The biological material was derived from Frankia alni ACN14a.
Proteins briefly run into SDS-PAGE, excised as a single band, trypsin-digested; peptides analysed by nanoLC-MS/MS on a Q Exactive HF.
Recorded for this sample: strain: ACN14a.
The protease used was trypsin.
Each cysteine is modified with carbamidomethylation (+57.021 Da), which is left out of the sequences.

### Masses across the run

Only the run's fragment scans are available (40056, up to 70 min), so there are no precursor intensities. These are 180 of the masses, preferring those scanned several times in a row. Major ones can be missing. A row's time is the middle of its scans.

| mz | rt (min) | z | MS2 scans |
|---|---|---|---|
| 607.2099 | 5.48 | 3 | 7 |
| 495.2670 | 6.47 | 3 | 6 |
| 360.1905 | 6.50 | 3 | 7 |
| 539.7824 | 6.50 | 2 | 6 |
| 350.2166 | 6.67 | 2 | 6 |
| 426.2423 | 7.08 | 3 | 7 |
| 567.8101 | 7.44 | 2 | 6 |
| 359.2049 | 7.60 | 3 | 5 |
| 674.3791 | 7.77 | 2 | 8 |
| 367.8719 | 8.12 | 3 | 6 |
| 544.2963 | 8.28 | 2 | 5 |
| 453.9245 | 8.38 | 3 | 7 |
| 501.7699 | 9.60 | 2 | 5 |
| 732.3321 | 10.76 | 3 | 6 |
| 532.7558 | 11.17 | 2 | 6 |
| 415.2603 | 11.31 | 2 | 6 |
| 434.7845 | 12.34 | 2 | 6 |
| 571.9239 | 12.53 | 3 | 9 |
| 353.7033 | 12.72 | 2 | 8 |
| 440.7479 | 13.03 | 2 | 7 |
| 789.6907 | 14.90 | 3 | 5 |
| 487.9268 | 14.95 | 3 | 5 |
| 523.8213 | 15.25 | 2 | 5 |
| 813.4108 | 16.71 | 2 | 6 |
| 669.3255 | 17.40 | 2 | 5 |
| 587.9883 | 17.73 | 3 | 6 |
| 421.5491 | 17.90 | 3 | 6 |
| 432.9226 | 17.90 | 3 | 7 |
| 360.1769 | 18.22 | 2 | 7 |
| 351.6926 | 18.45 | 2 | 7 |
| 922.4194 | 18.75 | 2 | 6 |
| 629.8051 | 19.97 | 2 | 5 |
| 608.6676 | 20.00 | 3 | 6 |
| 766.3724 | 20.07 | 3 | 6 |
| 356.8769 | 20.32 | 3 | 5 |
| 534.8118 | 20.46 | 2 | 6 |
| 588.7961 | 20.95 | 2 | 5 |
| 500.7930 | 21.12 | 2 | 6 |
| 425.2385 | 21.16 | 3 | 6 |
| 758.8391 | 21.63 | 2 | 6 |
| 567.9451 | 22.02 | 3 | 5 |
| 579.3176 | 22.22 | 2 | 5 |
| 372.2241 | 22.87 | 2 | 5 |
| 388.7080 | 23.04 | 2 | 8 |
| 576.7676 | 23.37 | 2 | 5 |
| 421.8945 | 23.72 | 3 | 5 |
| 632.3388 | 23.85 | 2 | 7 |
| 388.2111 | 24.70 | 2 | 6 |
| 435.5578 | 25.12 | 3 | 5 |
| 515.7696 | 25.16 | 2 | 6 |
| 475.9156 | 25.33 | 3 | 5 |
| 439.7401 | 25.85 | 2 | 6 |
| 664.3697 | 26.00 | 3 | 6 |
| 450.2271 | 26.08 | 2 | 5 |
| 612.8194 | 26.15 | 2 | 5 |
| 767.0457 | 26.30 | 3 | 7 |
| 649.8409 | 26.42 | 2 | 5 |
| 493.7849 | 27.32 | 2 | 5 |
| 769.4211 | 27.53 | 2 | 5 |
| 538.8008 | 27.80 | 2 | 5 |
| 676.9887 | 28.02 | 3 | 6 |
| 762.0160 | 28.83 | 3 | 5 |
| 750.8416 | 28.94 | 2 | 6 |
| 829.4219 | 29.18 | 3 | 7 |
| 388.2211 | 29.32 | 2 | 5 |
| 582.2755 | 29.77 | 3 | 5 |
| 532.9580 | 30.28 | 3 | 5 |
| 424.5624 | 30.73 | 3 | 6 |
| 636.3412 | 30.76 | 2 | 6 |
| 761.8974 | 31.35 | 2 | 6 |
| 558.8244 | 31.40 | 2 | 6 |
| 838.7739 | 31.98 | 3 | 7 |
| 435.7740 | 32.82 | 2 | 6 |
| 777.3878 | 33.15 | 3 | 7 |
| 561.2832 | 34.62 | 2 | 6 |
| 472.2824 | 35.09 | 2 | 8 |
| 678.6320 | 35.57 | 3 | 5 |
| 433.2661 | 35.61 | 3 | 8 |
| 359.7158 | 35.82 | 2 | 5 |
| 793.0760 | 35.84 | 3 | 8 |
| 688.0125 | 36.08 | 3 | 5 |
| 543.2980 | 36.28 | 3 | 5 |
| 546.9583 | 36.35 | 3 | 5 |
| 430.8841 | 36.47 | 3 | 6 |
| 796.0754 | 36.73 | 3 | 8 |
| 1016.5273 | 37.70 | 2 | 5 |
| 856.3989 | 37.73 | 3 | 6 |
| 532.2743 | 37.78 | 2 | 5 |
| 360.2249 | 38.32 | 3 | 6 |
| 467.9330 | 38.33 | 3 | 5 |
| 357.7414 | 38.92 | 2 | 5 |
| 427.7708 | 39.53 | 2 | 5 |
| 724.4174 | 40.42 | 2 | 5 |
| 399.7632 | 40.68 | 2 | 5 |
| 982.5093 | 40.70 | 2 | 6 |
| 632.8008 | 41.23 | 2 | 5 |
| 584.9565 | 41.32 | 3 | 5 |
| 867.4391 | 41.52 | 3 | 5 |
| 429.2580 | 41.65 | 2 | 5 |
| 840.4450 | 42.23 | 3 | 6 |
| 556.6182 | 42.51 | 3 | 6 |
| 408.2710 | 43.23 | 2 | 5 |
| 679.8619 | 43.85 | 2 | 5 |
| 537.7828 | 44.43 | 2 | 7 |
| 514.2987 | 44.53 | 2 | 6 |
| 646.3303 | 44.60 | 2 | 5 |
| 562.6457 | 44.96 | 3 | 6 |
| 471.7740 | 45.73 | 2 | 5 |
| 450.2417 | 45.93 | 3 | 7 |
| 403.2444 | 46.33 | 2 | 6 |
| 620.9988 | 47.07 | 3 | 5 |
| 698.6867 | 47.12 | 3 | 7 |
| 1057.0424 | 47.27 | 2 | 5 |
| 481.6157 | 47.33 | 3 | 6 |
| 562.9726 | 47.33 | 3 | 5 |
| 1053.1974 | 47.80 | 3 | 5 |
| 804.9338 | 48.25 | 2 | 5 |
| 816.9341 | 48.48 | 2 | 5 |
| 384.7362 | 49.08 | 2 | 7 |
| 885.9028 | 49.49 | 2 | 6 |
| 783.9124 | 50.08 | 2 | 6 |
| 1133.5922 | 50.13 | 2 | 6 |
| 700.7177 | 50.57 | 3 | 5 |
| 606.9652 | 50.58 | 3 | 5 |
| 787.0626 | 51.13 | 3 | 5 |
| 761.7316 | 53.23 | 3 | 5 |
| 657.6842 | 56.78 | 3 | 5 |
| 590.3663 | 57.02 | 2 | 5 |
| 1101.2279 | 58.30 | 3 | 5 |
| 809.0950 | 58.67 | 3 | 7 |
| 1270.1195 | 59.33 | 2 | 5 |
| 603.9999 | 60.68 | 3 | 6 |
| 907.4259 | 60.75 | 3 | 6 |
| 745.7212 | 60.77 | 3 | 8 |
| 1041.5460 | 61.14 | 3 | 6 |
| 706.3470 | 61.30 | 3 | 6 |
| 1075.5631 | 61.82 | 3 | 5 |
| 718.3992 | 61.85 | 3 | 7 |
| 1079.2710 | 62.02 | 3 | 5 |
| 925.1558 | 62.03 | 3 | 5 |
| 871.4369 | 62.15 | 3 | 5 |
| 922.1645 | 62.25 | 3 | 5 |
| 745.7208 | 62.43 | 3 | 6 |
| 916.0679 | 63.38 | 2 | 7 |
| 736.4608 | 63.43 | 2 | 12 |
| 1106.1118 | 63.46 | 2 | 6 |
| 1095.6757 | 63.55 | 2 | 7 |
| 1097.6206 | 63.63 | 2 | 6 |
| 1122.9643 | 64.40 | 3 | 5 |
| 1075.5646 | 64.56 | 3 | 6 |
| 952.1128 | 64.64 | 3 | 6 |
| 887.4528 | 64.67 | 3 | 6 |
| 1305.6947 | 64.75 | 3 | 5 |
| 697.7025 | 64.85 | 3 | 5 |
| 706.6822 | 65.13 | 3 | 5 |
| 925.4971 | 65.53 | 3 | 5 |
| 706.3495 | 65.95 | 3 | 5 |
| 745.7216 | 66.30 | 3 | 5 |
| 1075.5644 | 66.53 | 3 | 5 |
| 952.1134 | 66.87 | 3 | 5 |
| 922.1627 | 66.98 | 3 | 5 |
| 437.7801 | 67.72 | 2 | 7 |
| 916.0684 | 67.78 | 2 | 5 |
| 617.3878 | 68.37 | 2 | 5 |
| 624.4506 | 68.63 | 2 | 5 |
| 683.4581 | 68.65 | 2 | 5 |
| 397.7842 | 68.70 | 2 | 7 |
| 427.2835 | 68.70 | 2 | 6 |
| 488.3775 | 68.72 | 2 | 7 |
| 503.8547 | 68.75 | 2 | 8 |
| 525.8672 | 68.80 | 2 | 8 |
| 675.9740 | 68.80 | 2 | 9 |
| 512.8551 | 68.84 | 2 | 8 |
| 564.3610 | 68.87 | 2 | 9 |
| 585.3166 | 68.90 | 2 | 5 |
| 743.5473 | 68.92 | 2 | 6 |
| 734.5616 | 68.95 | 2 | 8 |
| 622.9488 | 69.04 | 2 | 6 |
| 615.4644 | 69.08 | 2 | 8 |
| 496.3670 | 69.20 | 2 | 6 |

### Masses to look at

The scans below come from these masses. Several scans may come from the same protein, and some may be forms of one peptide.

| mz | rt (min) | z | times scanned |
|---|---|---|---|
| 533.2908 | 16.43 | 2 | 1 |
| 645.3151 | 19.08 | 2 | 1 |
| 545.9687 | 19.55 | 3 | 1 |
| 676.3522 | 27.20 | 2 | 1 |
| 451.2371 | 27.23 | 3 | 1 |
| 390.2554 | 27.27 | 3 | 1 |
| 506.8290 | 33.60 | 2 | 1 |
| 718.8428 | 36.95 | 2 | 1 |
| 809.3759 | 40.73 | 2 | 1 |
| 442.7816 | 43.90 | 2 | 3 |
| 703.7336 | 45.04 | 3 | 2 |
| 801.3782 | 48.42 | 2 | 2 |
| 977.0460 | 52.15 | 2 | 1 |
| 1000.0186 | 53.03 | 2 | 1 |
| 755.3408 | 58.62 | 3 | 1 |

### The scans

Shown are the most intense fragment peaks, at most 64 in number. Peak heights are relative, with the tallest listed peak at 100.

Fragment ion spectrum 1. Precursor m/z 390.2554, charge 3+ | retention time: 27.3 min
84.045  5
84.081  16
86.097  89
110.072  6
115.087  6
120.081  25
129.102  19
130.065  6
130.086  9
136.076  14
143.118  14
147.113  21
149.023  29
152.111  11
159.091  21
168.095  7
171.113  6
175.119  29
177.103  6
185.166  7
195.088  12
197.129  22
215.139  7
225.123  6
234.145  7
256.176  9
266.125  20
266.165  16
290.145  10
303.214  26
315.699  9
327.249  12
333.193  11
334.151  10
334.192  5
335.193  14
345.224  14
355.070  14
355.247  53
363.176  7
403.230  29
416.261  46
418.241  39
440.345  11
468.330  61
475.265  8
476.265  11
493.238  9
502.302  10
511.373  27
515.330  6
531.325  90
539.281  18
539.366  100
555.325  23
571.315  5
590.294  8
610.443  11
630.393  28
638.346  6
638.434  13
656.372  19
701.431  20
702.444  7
Interpretation: RVVLAVLDRK
Conf.: near certain, 99%
Could also be: none in contention
Peak annotations: 84.081 immonium K-NH3, 86.097 immonium L/I, 120.081 b2-NH3^2+, 129.102 y1-H2O, 130.086 y1-NH3, 143.118 int. AV-CO, 147.113 y1, 152.111 y2^2+, 171.113 int. AV, 256.176 b2, 266.165 y4^2+, 303.214 y2, 315.699 y5^2+, 327.249 a3, 355.247 b3, 418.241 y3, 468.330 b4, 511.373 a5, 531.325 y4, 539.366 b5, 610.443 a6, 630.393 y5, 638.434 b6, 701.431 y6
Likely interfering peptide: RVLADTVAAVR/3 at m/z 390.90, with 175.119 y1, 345.224 y3, 416.261 y4, 515.330 y5, 555.325 b5, 656.372 b6

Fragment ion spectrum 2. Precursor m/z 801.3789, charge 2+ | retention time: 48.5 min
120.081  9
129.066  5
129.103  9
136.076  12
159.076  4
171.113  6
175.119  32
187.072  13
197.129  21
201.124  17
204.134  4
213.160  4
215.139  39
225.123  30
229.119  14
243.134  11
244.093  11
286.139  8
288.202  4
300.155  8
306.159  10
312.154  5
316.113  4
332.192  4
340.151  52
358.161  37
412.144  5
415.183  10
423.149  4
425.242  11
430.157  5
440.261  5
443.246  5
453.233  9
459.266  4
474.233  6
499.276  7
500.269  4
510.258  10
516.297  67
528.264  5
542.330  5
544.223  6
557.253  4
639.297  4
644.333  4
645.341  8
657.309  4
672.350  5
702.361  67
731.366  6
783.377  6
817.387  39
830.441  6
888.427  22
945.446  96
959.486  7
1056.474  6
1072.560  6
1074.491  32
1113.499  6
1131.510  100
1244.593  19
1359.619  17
Interpretation: ELDLGEGADGEPIMR
Conf.: near certain, 99%
Could also be: none in contention
Peak annotations: 129.066 int. GA, 159.076 int. GE-CO, 171.113 int. LG, 175.119 y1, 187.072 int. GE, 201.124 int. LD-CO, 215.139 a2, 225.123 b2-H2O, 229.119 int. LD, 243.134 b2, 244.093 int. GEG, 286.139 int. DLG, 300.155 int. LGE, 306.159 y2, 340.151 b3-H2O, 358.161 b3, 415.183 int. DLGE, 453.233 b4-H2O, 500.269 a5, 510.258 b5-H2O, 516.297 y4, 528.264 b5, 557.253 y11-H2O^2+, 639.297 b6-H2O, 645.341 y5, 657.309 b6, 702.361 y6, 817.387 y7, 888.427 y8, 945.446 y9, 1056.474 y10-H2O, 1074.491 y10, 1113.499 y11-H2O, 1131.510 y11, 1244.593 y12, 1359.619 y13

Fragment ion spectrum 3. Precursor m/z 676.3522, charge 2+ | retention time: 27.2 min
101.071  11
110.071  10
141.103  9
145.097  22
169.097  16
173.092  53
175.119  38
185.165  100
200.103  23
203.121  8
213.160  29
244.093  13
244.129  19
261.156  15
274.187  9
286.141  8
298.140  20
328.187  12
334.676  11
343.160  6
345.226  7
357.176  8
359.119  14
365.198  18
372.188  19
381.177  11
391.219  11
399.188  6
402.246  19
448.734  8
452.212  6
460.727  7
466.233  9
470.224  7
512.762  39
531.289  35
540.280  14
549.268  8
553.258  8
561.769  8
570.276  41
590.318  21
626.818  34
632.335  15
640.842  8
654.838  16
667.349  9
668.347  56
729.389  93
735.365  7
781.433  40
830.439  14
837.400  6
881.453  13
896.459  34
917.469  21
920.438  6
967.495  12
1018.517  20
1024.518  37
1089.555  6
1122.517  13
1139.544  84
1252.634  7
Interpretation: VLDGADLHEQVR
Conf.: near certain, 99%
Could also be: none in contention
Peak annotations: 101.071 immonium Q, 110.071 immonium H, 175.119 y1, 185.165 a2, 213.160 b2, 244.093 int. DGA, 274.187 y2, 286.141 int. LDG, 328.187 b3, 357.176 int. EQV, 359.119 int. DGAD, 391.219 y6^2+, 402.246 y3, 448.734 y7^2+, 512.762 y9^2+, 531.289 y4, 553.258 b6-H2O, 570.276 y10^2+, 626.818 y11^2+, 667.349 precursor-H2O^2+, 668.347 y5, 781.433 y6, 896.459 y7, 967.495 y8, 1024.518 y9, 1122.517 y10-NH3, 1139.544 y10, 1252.634 y11
Likely interfering peptide: TAAQPAPAETATSTPSAEAVR/3 at m/z 676.34, with 173.092 b2, 244.129 b3, 345.226 y3, 372.188 b4, 540.280 b6, 632.335 y6, 729.389 y7, 830.439 y8, 917.469 y9, 1018.517 y10, 1089.555 y11

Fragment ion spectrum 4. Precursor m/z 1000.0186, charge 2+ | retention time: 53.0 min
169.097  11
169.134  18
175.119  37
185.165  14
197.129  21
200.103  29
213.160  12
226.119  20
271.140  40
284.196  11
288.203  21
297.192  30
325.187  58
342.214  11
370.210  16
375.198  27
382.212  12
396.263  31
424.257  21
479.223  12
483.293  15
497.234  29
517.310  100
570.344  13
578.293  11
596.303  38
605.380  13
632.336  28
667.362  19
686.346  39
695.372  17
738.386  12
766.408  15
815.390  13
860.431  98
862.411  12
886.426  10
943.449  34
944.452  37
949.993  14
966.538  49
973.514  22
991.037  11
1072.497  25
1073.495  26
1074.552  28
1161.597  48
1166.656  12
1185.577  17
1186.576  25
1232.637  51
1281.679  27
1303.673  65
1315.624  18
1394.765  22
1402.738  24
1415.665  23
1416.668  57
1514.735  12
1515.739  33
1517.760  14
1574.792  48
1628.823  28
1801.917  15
Interpretation: AQAVLVTELEGAEPVDAER with an M+2 precursor
Conf.: near certain, 99%
Could also be: none in contention
Peak annotations: 175.119 y1, 200.103 b2, 271.140 b3, 342.214 a4, 370.210 b4, 375.198 y3, 483.293 b5, 686.346 y6, 815.390 y7, 886.426 y8, 943.449 y9, 944.452 y9 M+1, 1072.497 y10, 1073.495 y10 M+1, 1185.577 y11, 1186.576 y11 M+1, 1415.665 y13, 1416.668 y13 M+1, 1514.735 y14, 1515.739 y14 M+1

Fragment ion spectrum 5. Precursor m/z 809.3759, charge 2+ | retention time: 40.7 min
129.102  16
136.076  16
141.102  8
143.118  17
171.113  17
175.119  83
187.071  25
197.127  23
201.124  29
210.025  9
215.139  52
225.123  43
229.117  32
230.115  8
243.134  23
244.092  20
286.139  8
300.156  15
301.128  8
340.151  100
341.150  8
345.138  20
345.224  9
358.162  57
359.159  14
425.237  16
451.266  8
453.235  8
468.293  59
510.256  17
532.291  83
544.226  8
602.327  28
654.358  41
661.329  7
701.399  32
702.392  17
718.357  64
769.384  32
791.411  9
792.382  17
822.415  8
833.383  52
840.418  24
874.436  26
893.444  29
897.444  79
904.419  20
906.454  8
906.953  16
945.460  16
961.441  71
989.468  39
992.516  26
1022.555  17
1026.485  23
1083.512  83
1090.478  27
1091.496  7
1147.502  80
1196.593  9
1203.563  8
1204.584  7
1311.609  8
Compared with scan 2, this peptide measures about 15.99 Da heavier. Recurring here: scan 2's b2, b3 and y1. Moved by the same mass: scan 2's y4 to 532.291, y5 to 661.329, y6 to 718.357, y7 to 833.383, y8 to 904.419.
Interpretation: ELDLGEGADGEPIM[Oxidation]R
Conf.: near certain, 99%
Could also be: none in contention
Peak annotations: 143.118 int. LG-CO, 171.113 int. LG, 175.119 y1, 187.071 int. GE, 215.139 a2, 225.123 b2-H2O, 229.117 int. LD, 243.134 b2, 244.092 int. GEG, 286.139 int. DLG, 300.156 int. LGE, 340.151 b3-H2O, 358.162 b3, 453.235 b4-H2O, 468.293 y4-CH4SO, 510.256 b5-H2O, 532.291 y4, 654.358 y6-CH4SO, 661.329 y5, 718.357 y6, 769.384 y7-CH4SO, 833.383 y7, 840.418 y8-CH4SO, 897.444 y9-CH4SO, 904.419 y8, 961.441 y9, 1026.485 y10-CH4SO, 1083.512 y11-CH4SO, 1090.478 y10, 1147.502 y11, 1196.593 y12-CH4SO, 1311.609 y13-CH4SO
Likely interfering peptide: SLQHAGIDAVTQDVDGTNAADVAR/3 at m/z 808.73, with 201.124 b2, 345.224 y3, 602.327 y6, 822.415 b8, 874.436 y9, 893.444 b9, 989.468 y10, 992.516 b10, 1203.563 y12

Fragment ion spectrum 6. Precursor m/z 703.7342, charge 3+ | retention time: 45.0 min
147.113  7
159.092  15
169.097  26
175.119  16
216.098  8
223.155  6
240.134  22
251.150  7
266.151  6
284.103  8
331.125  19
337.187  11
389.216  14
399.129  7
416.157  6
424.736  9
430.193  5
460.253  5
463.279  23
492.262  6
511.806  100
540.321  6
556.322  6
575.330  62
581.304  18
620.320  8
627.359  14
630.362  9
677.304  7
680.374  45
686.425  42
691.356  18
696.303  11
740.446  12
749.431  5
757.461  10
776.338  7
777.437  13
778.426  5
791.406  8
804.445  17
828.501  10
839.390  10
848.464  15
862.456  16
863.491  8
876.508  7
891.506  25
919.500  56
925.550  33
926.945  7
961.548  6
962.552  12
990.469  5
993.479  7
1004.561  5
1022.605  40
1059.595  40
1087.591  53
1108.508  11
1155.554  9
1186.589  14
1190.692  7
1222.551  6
Interpretation: RTPPEVPAAPAPPAAPPVFVK
Conf.: near certain, 99%
Could also be: none in contention
Peak annotations: 147.113 y1, 169.097 int. PA, 240.134 int. PAA, 266.151 int. PAP, 337.187 int. PAAP, 389.216 b7^2+, 424.736 b8^2+, 460.253 b9^2+, 463.279 y9^2+, 511.806 y10^2+, 540.321 int. PPVFV, 581.304 b5, 680.374 b6, 686.425 y6, 757.461 y7, 828.501 y8, 848.464 b8, 891.506 a9, 919.500 b9, 925.550 y9, 1022.605 y10, 1059.595 a11, 1087.591 b11, 1190.692 y12
Likely interfering peptide: TNDVAGDGTTTATVLAQAM[Oxidation]VR/3 at m/z 703.35, with 175.119 y1, 216.098 b2, 331.125 b3, 430.193 b4, 492.262 y4, 620.320 y5, 691.356 y6, 804.445 y7, 1004.561 y9

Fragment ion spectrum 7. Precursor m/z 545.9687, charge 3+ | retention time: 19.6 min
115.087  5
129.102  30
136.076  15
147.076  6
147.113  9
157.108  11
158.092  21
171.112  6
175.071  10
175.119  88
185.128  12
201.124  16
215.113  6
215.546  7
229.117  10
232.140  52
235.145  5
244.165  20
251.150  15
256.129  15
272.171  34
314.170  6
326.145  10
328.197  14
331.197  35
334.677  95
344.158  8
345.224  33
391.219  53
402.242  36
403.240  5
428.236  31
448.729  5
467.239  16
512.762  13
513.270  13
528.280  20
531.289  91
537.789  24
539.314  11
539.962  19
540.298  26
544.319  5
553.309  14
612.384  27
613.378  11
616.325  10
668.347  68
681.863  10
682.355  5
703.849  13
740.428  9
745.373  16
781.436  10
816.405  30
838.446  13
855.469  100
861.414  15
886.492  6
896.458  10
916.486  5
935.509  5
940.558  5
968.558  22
Against scan 3, the neutral mass is about 284.19 Da heavier. Shared peaks include scan 3's y3, y4, y5, y6, y6^2+, y7, y7^2+ and y9^2+. Moved by the same mass: that scan's b3 to 612.384 (b5 here).
Interpretation: RKVLDGADLHEQVR
Conf.: near certain, 99%
Could also be: none in contention
Peak annotations: 157.108 y1-H2O, 158.092 y1-NH3, 175.119 y1, 201.124 int. LD-CO, 229.117 int. LD, 251.150 int. LH, 334.677 y5^2+, 391.219 y6^2+, 402.242 y3, 428.236 b8^2+, 448.729 y7^2+, 512.762 y9^2+, 531.289 y4, 539.962 precursor-H2O^3+, 540.298 precursor-NH3^3+, 553.309 b10^2+, 612.384 b5, 668.347 y5, 681.863 b12^2+, 781.436 y6, 838.446 b8-NH3, 855.469 b8, 896.458 y7, 940.558 a9, 968.558 b9

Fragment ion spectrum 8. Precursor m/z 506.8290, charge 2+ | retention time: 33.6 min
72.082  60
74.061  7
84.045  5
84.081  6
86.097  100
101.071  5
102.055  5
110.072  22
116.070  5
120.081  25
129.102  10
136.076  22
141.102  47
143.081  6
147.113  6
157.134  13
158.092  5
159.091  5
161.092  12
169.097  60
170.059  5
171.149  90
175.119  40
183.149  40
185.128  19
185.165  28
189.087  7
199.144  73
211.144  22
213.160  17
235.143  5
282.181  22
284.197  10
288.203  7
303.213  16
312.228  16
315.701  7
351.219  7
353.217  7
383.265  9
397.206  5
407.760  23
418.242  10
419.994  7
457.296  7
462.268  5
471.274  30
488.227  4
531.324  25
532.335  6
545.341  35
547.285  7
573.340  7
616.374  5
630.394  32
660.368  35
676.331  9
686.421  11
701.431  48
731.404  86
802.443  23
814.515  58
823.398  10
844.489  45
Relative to scan 1, this peptide measures about 156.10 Da lighter. Recurring here: scan 1's y1, y2, y3, y4, y5, y5^2+ and y6. Shifted by that mass: scan 1's b3 to 199.144 (b2 here), b4 to 312.228 (b3 here), b5 to 383.265 (b4 here).
Interpretation: VVLAVLDRK
Conf.: near certain, 99%
Could also be: none in contention
Peak annotations: 72.082 immonium V, 84.081 immonium K-NH3, 86.097 immonium L/I, 129.102 y1-H2O, 147.113 y1, 157.134 int. LA-CO, 171.149 a2, 185.128 int. LA, 185.165 int. VL-CO, 199.144 b2, 213.160 int. VL, 284.197 int. VLA, 303.213 y2, 312.228 b3, 315.701 y5^2+, 351.219 y6^2+, 383.265 b4, 407.760 y7^2+, 418.242 y3, 457.296 y8^2+, 531.324 y4, 630.394 y5, 701.431 y6, 814.515 y7
Likely interfering peptide: APLADGTLVR/2 at m/z 506.79, with 169.097 b2, 175.119 y1, 282.181 b3, 353.217 b4, 545.341 y5, 660.368 y6, 731.404 y7, 844.489 y8

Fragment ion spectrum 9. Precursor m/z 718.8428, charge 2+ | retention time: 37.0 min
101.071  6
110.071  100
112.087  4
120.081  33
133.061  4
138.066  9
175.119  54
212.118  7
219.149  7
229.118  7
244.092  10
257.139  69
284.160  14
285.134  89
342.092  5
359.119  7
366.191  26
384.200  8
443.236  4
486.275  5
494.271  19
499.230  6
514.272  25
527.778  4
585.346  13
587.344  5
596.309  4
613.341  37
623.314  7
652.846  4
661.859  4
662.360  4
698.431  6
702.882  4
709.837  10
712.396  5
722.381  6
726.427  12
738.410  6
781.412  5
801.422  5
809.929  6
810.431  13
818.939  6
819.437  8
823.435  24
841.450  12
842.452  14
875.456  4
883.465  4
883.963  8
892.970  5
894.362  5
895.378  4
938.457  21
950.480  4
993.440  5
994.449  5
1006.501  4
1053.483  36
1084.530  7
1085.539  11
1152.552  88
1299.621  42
Interpretation: HFVDDTVEGYVR
Conf.: near certain, 99%
Could also be: none in contention
Peak annotations: 110.071 immonium H, 112.087 immonium R-NH3, 120.081 immonium F, 175.119 y1, 229.118 int. VE, 257.139 a2, 285.134 b2, 366.191 b3-H2O, 384.200 b3, 494.271 y4, 499.230 b4, 623.314 y5, 709.837 precursor-H2O^2+, 722.381 y6, 823.435 y7, 938.457 y8, 1053.483 y9, 1152.552 y10, 1299.621 y11

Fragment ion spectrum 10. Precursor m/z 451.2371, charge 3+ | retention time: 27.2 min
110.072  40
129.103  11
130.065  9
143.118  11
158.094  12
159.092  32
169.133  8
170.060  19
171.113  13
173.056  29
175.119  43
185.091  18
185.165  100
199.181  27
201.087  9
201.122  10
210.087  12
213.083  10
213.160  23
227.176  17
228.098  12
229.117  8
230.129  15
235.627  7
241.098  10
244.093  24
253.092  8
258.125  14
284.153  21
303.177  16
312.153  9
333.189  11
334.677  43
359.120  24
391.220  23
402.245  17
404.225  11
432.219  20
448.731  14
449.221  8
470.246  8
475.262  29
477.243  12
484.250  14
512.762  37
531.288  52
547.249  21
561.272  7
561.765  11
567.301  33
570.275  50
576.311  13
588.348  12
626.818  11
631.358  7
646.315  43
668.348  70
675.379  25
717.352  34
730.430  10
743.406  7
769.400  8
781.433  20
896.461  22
The same neutral mass as scan 3, in a different charge state and at about the same time. Recurring here: that scan's y5, y6, y6^2+, y7, y7^2+, y9^2+, y10^2+ and y11^2+.
Interpretation: VLDGADLHEQVR
Conf.: near certain, 99%
Could also be: none in contention
Peak annotations: 110.072 immonium H, 158.094 y1-NH3, 173.056 int. DG, 175.119 y1, 185.165 a2, 201.122 int. LD-CO, 213.160 b2, 229.117 int. LD, 244.093 int. DGA, 334.677 y5^2+, 359.120 int. DGAD, 391.220 y6^2+, 402.245 y3, 448.731 y7^2+, 484.250 y8^2+, 512.762 y9^2+, 531.288 y4, 561.272 y10-H2O^2+, 561.765 y10-NH3^2+, 570.275 y10^2+, 626.818 y11^2+, 668.348 y5, 781.433 y6, 896.461 y7
Likely interfering peptide: WAVDEGAR/2 at m/z 452.22, with 258.125 b2, 303.177 y3, 432.219 y4, 547.249 y5, 646.315 y6, 717.352 y7

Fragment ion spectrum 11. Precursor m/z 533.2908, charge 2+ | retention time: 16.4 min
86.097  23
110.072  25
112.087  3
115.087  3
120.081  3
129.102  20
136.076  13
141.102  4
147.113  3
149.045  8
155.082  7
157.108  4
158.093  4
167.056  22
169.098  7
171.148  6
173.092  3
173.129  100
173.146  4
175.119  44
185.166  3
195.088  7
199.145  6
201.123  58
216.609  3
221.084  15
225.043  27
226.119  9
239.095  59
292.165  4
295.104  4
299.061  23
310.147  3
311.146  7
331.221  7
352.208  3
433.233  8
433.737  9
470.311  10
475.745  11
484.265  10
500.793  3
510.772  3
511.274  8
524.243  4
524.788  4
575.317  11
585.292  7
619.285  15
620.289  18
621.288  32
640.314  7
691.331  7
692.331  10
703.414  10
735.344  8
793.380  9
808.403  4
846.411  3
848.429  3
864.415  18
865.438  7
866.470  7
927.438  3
Interpretation: TVIYEERR
Conf.: likely, 80%
Could also be: none in contention
Peak annotations: 86.097 immonium L/I, 112.087 immonium R-NH3, 136.076 immonium Y, 157.108 y1-H2O, 158.093 y1-NH3, 173.129 a2, 175.119 y1, 201.123 b2, 331.221 y2, 433.233 y6^2+, 735.344 b6, 848.429 y6-NH3, 865.438 y6

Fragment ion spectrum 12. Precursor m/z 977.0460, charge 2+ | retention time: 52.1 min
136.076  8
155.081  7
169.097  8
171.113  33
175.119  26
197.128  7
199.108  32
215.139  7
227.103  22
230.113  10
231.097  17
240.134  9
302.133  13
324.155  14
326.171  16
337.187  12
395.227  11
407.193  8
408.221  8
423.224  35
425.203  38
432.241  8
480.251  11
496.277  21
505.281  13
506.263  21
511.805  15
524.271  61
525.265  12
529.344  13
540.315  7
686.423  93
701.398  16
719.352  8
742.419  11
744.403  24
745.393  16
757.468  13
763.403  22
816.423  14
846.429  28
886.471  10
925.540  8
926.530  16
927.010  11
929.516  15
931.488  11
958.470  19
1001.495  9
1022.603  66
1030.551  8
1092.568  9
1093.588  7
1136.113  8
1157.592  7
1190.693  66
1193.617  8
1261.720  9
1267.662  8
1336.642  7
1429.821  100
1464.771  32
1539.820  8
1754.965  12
Relative to scan 6, the neutral mass is about 156.10 Da lighter. Recurring here: that scan's y6, y7, y10, y10^2+ and y12. Shifted by that mass: scan 6's b5 to 425.203 (b4 here), b6 to 524.271 (b5 here), b9 to 763.403 (b8 here), b11 to 931.488 (b10 here).
Interpretation: TPPEVPAAPAPPAAPPVFVK
Conf.: near certain, 99%
Could also be: none in contention
Peak annotations: 169.097 int. PA, 171.113 a2, 197.128 int. VP, 199.108 b2, 227.103 int. PE, 240.134 int. PAA, 324.155 int. PPE, 326.171 int. PEV, 337.187 int. PAAP, 407.193 b4-H2O, 423.224 int. PPEV, 425.203 b4, 496.277 a5, 506.263 b5-H2O, 511.805 y10^2+, 524.271 b5, 540.315 int. PPVFV, 686.423 y6, 745.393 b8-H2O, 757.468 y7, 763.403 b8, 926.530 y19^2+, 931.488 b10, 1022.603 y10, 1190.693 y12, 1261.720 y13, 1267.662 b14, 1429.821 y15

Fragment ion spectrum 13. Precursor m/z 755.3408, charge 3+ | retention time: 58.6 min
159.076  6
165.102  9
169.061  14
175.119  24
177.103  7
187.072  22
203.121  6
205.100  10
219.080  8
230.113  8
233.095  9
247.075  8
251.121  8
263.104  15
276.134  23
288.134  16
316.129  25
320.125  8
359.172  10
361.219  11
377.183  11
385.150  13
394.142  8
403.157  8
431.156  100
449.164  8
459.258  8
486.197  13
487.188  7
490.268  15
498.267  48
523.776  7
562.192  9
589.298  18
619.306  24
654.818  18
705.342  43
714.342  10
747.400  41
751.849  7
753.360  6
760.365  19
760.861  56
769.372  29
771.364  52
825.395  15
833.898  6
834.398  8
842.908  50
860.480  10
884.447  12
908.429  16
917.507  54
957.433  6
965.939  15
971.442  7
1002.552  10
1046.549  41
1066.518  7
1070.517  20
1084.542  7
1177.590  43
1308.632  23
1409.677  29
Interpretation: EGFDMFQTMMEGIKEESVR
Conf.: near certain, 99%
Could also be: none in contention
Peak annotations: 159.076 a2, 169.061 b2-H2O, 175.119 y1, 187.072 b2, 205.100 int. TM-CO, 219.080 int. DM-CO, 230.113 int. QT, 233.095 int. TM, 247.075 int. DM, 263.104 int. FD, 276.134 int. FQ, 316.129 b3-H2O, 320.125 int. GFD, 359.172 int. FQT-H2O, 361.219 y3, 377.183 int. FQT, 394.142 int. FDM, 431.156 b4-H2O, 449.164 b4, 459.258 y8^2+, 523.776 y9^2+, 562.192 b5-H2O, 589.298 y10^2+, 619.306 y5, 654.818 y11^2+, 705.342 y12^2+, 747.400 y6, 760.365 y13-H2O^2+, 760.861 y13-NH3^2+, 769.372 y13^2+, 833.898 y14-H2O^2+, 834.398 y14-NH3^2+, 842.908 y14^2+, 860.480 y7, 908.429 y15^2+, 917.507 y8, 957.433 y16-NH3^2+, 965.939 y16^2+, 1046.549 y9, 1177.590 y10, 1308.632 y11, 1409.677 y12

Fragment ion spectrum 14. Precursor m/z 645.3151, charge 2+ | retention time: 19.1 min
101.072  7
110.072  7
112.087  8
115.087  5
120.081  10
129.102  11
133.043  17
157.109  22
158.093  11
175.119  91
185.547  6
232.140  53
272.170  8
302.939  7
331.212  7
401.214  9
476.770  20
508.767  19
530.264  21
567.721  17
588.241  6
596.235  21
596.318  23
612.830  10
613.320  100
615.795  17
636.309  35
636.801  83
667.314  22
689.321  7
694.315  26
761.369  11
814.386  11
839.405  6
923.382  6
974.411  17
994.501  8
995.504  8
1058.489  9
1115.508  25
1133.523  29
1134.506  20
Interpretation: RPINDENFER
Conf.: near certain, 99%
Could also be: none in contention
Peak annotations: 112.087 immonium R-NH3, 120.081 immonium F, 157.109 y1-H2O, 158.093 y1-NH3, 175.119 y1, 596.318 b5, 636.309 precursor-H2O^2+, 636.801 precursor-NH3^2+, 694.315 y5, 839.405 b7, 923.382 y7, 1115.508 b9, 1133.523 y9
Likely interfering peptide: VGCCFHEERP/2 at m/z 645.77, with 272.170 y2, 401.214 y3, 667.314 y5, 814.386 y6, 974.411 y7

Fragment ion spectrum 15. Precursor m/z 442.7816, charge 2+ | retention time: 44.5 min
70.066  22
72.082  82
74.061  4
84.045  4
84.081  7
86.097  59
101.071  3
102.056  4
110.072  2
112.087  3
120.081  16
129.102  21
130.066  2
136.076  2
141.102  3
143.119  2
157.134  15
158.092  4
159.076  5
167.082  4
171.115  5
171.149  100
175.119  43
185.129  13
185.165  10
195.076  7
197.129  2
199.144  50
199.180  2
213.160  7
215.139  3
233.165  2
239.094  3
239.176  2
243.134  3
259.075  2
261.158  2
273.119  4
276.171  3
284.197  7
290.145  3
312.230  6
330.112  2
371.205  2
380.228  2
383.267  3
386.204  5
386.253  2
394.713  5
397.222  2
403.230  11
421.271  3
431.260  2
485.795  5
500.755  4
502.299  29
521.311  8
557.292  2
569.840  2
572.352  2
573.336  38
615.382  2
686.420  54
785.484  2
Relative to scan 8, this peptide measures about 128.09 Da lighter. Recurring here: that scan's b2, b3 and b4. Moved by the same mass: scan 8's y2 to 175.119 (y1 here), y3 to 290.145 (y2 here), y4 to 403.230 (y3 here), y5 to 502.299 (y4 here), y6 to 573.336 (y5 here).
Interpretation: VVLAVLDR
Conf.: near certain, 99%
Could also be: none in contention
Peak annotations: 72.082 immonium V, 86.097 immonium L/I, 112.087 immonium R-NH3, 143.119 int. AV-CO, 157.134 int. LA-CO, 158.092 y1-NH3, 171.115 int. AV, 171.149 a2, 175.119 y1, 185.129 int. LA, 185.165 int. VL-CO, 199.144 b2, 213.160 int. VL, 273.119 y2-NH3, 284.197 int. VLA, 290.145 y2, 312.230 b3, 383.267 b4, 386.204 y3-NH3, 403.230 y3, 502.299 y4, 573.336 y5, 686.420 y6, 785.484 y7

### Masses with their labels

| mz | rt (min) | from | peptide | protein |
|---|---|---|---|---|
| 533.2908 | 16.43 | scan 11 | TVIYEERR (uncertain) | secA, if the peptide is right |
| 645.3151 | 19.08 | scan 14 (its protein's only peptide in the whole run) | RPINDENFER | Acyl-CoA synthase (Q0RJW2) (rests on one peptide) |
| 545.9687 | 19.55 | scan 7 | RKVLDGADLHEQVR | secA |
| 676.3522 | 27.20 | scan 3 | VLDGADLHEQVR | secA |
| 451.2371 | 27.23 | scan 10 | VLDGADLHEQVR | secA |
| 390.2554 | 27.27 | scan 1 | RVVLAVLDRK | secA |
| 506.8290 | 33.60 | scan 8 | VVLAVLDRK | secA |
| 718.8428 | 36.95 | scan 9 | HFVDDTVEGYVR | secA |
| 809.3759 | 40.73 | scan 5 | ELDLGEGADGEPIM[Oxidation]R | secA |
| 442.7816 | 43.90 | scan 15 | VVLAVLDR | secA |
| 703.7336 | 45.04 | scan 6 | RTPPEVPAAPAPPAAPPVFVK | secA |
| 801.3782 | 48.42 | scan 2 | ELDLGEGADGEPIMR | secA |
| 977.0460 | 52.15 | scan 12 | TPPEVPAAPAPPAAPPVFVK | secA |
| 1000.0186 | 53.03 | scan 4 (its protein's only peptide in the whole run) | AQAVLVTELEGAEPVDAER with an M+2 precursor | Acyl-CoA synthase (Q0RJW2) (rests on one peptide) |
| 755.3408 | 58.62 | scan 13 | EGFDMFQTMMEGIKEESVR | secA |

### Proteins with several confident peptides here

- Scans 1, 2, 3, 5, 6, 7, 8, 9, 10, 12, 13 and 15: 10 peptides of Protein translocase subunit SecA (secA, Q0RR55). These scans cover residues 659-684, 744-758, 763-772, 804-822 and 879-899 of its 987 residues. Scan 11 may belong here too.
- Scans 4 and 14: 2 peptides of Acyl-CoA synthase (FRAAL3555, Q0RJW2). These scans cover residues 38-56 and 77-86 of its 98 residues.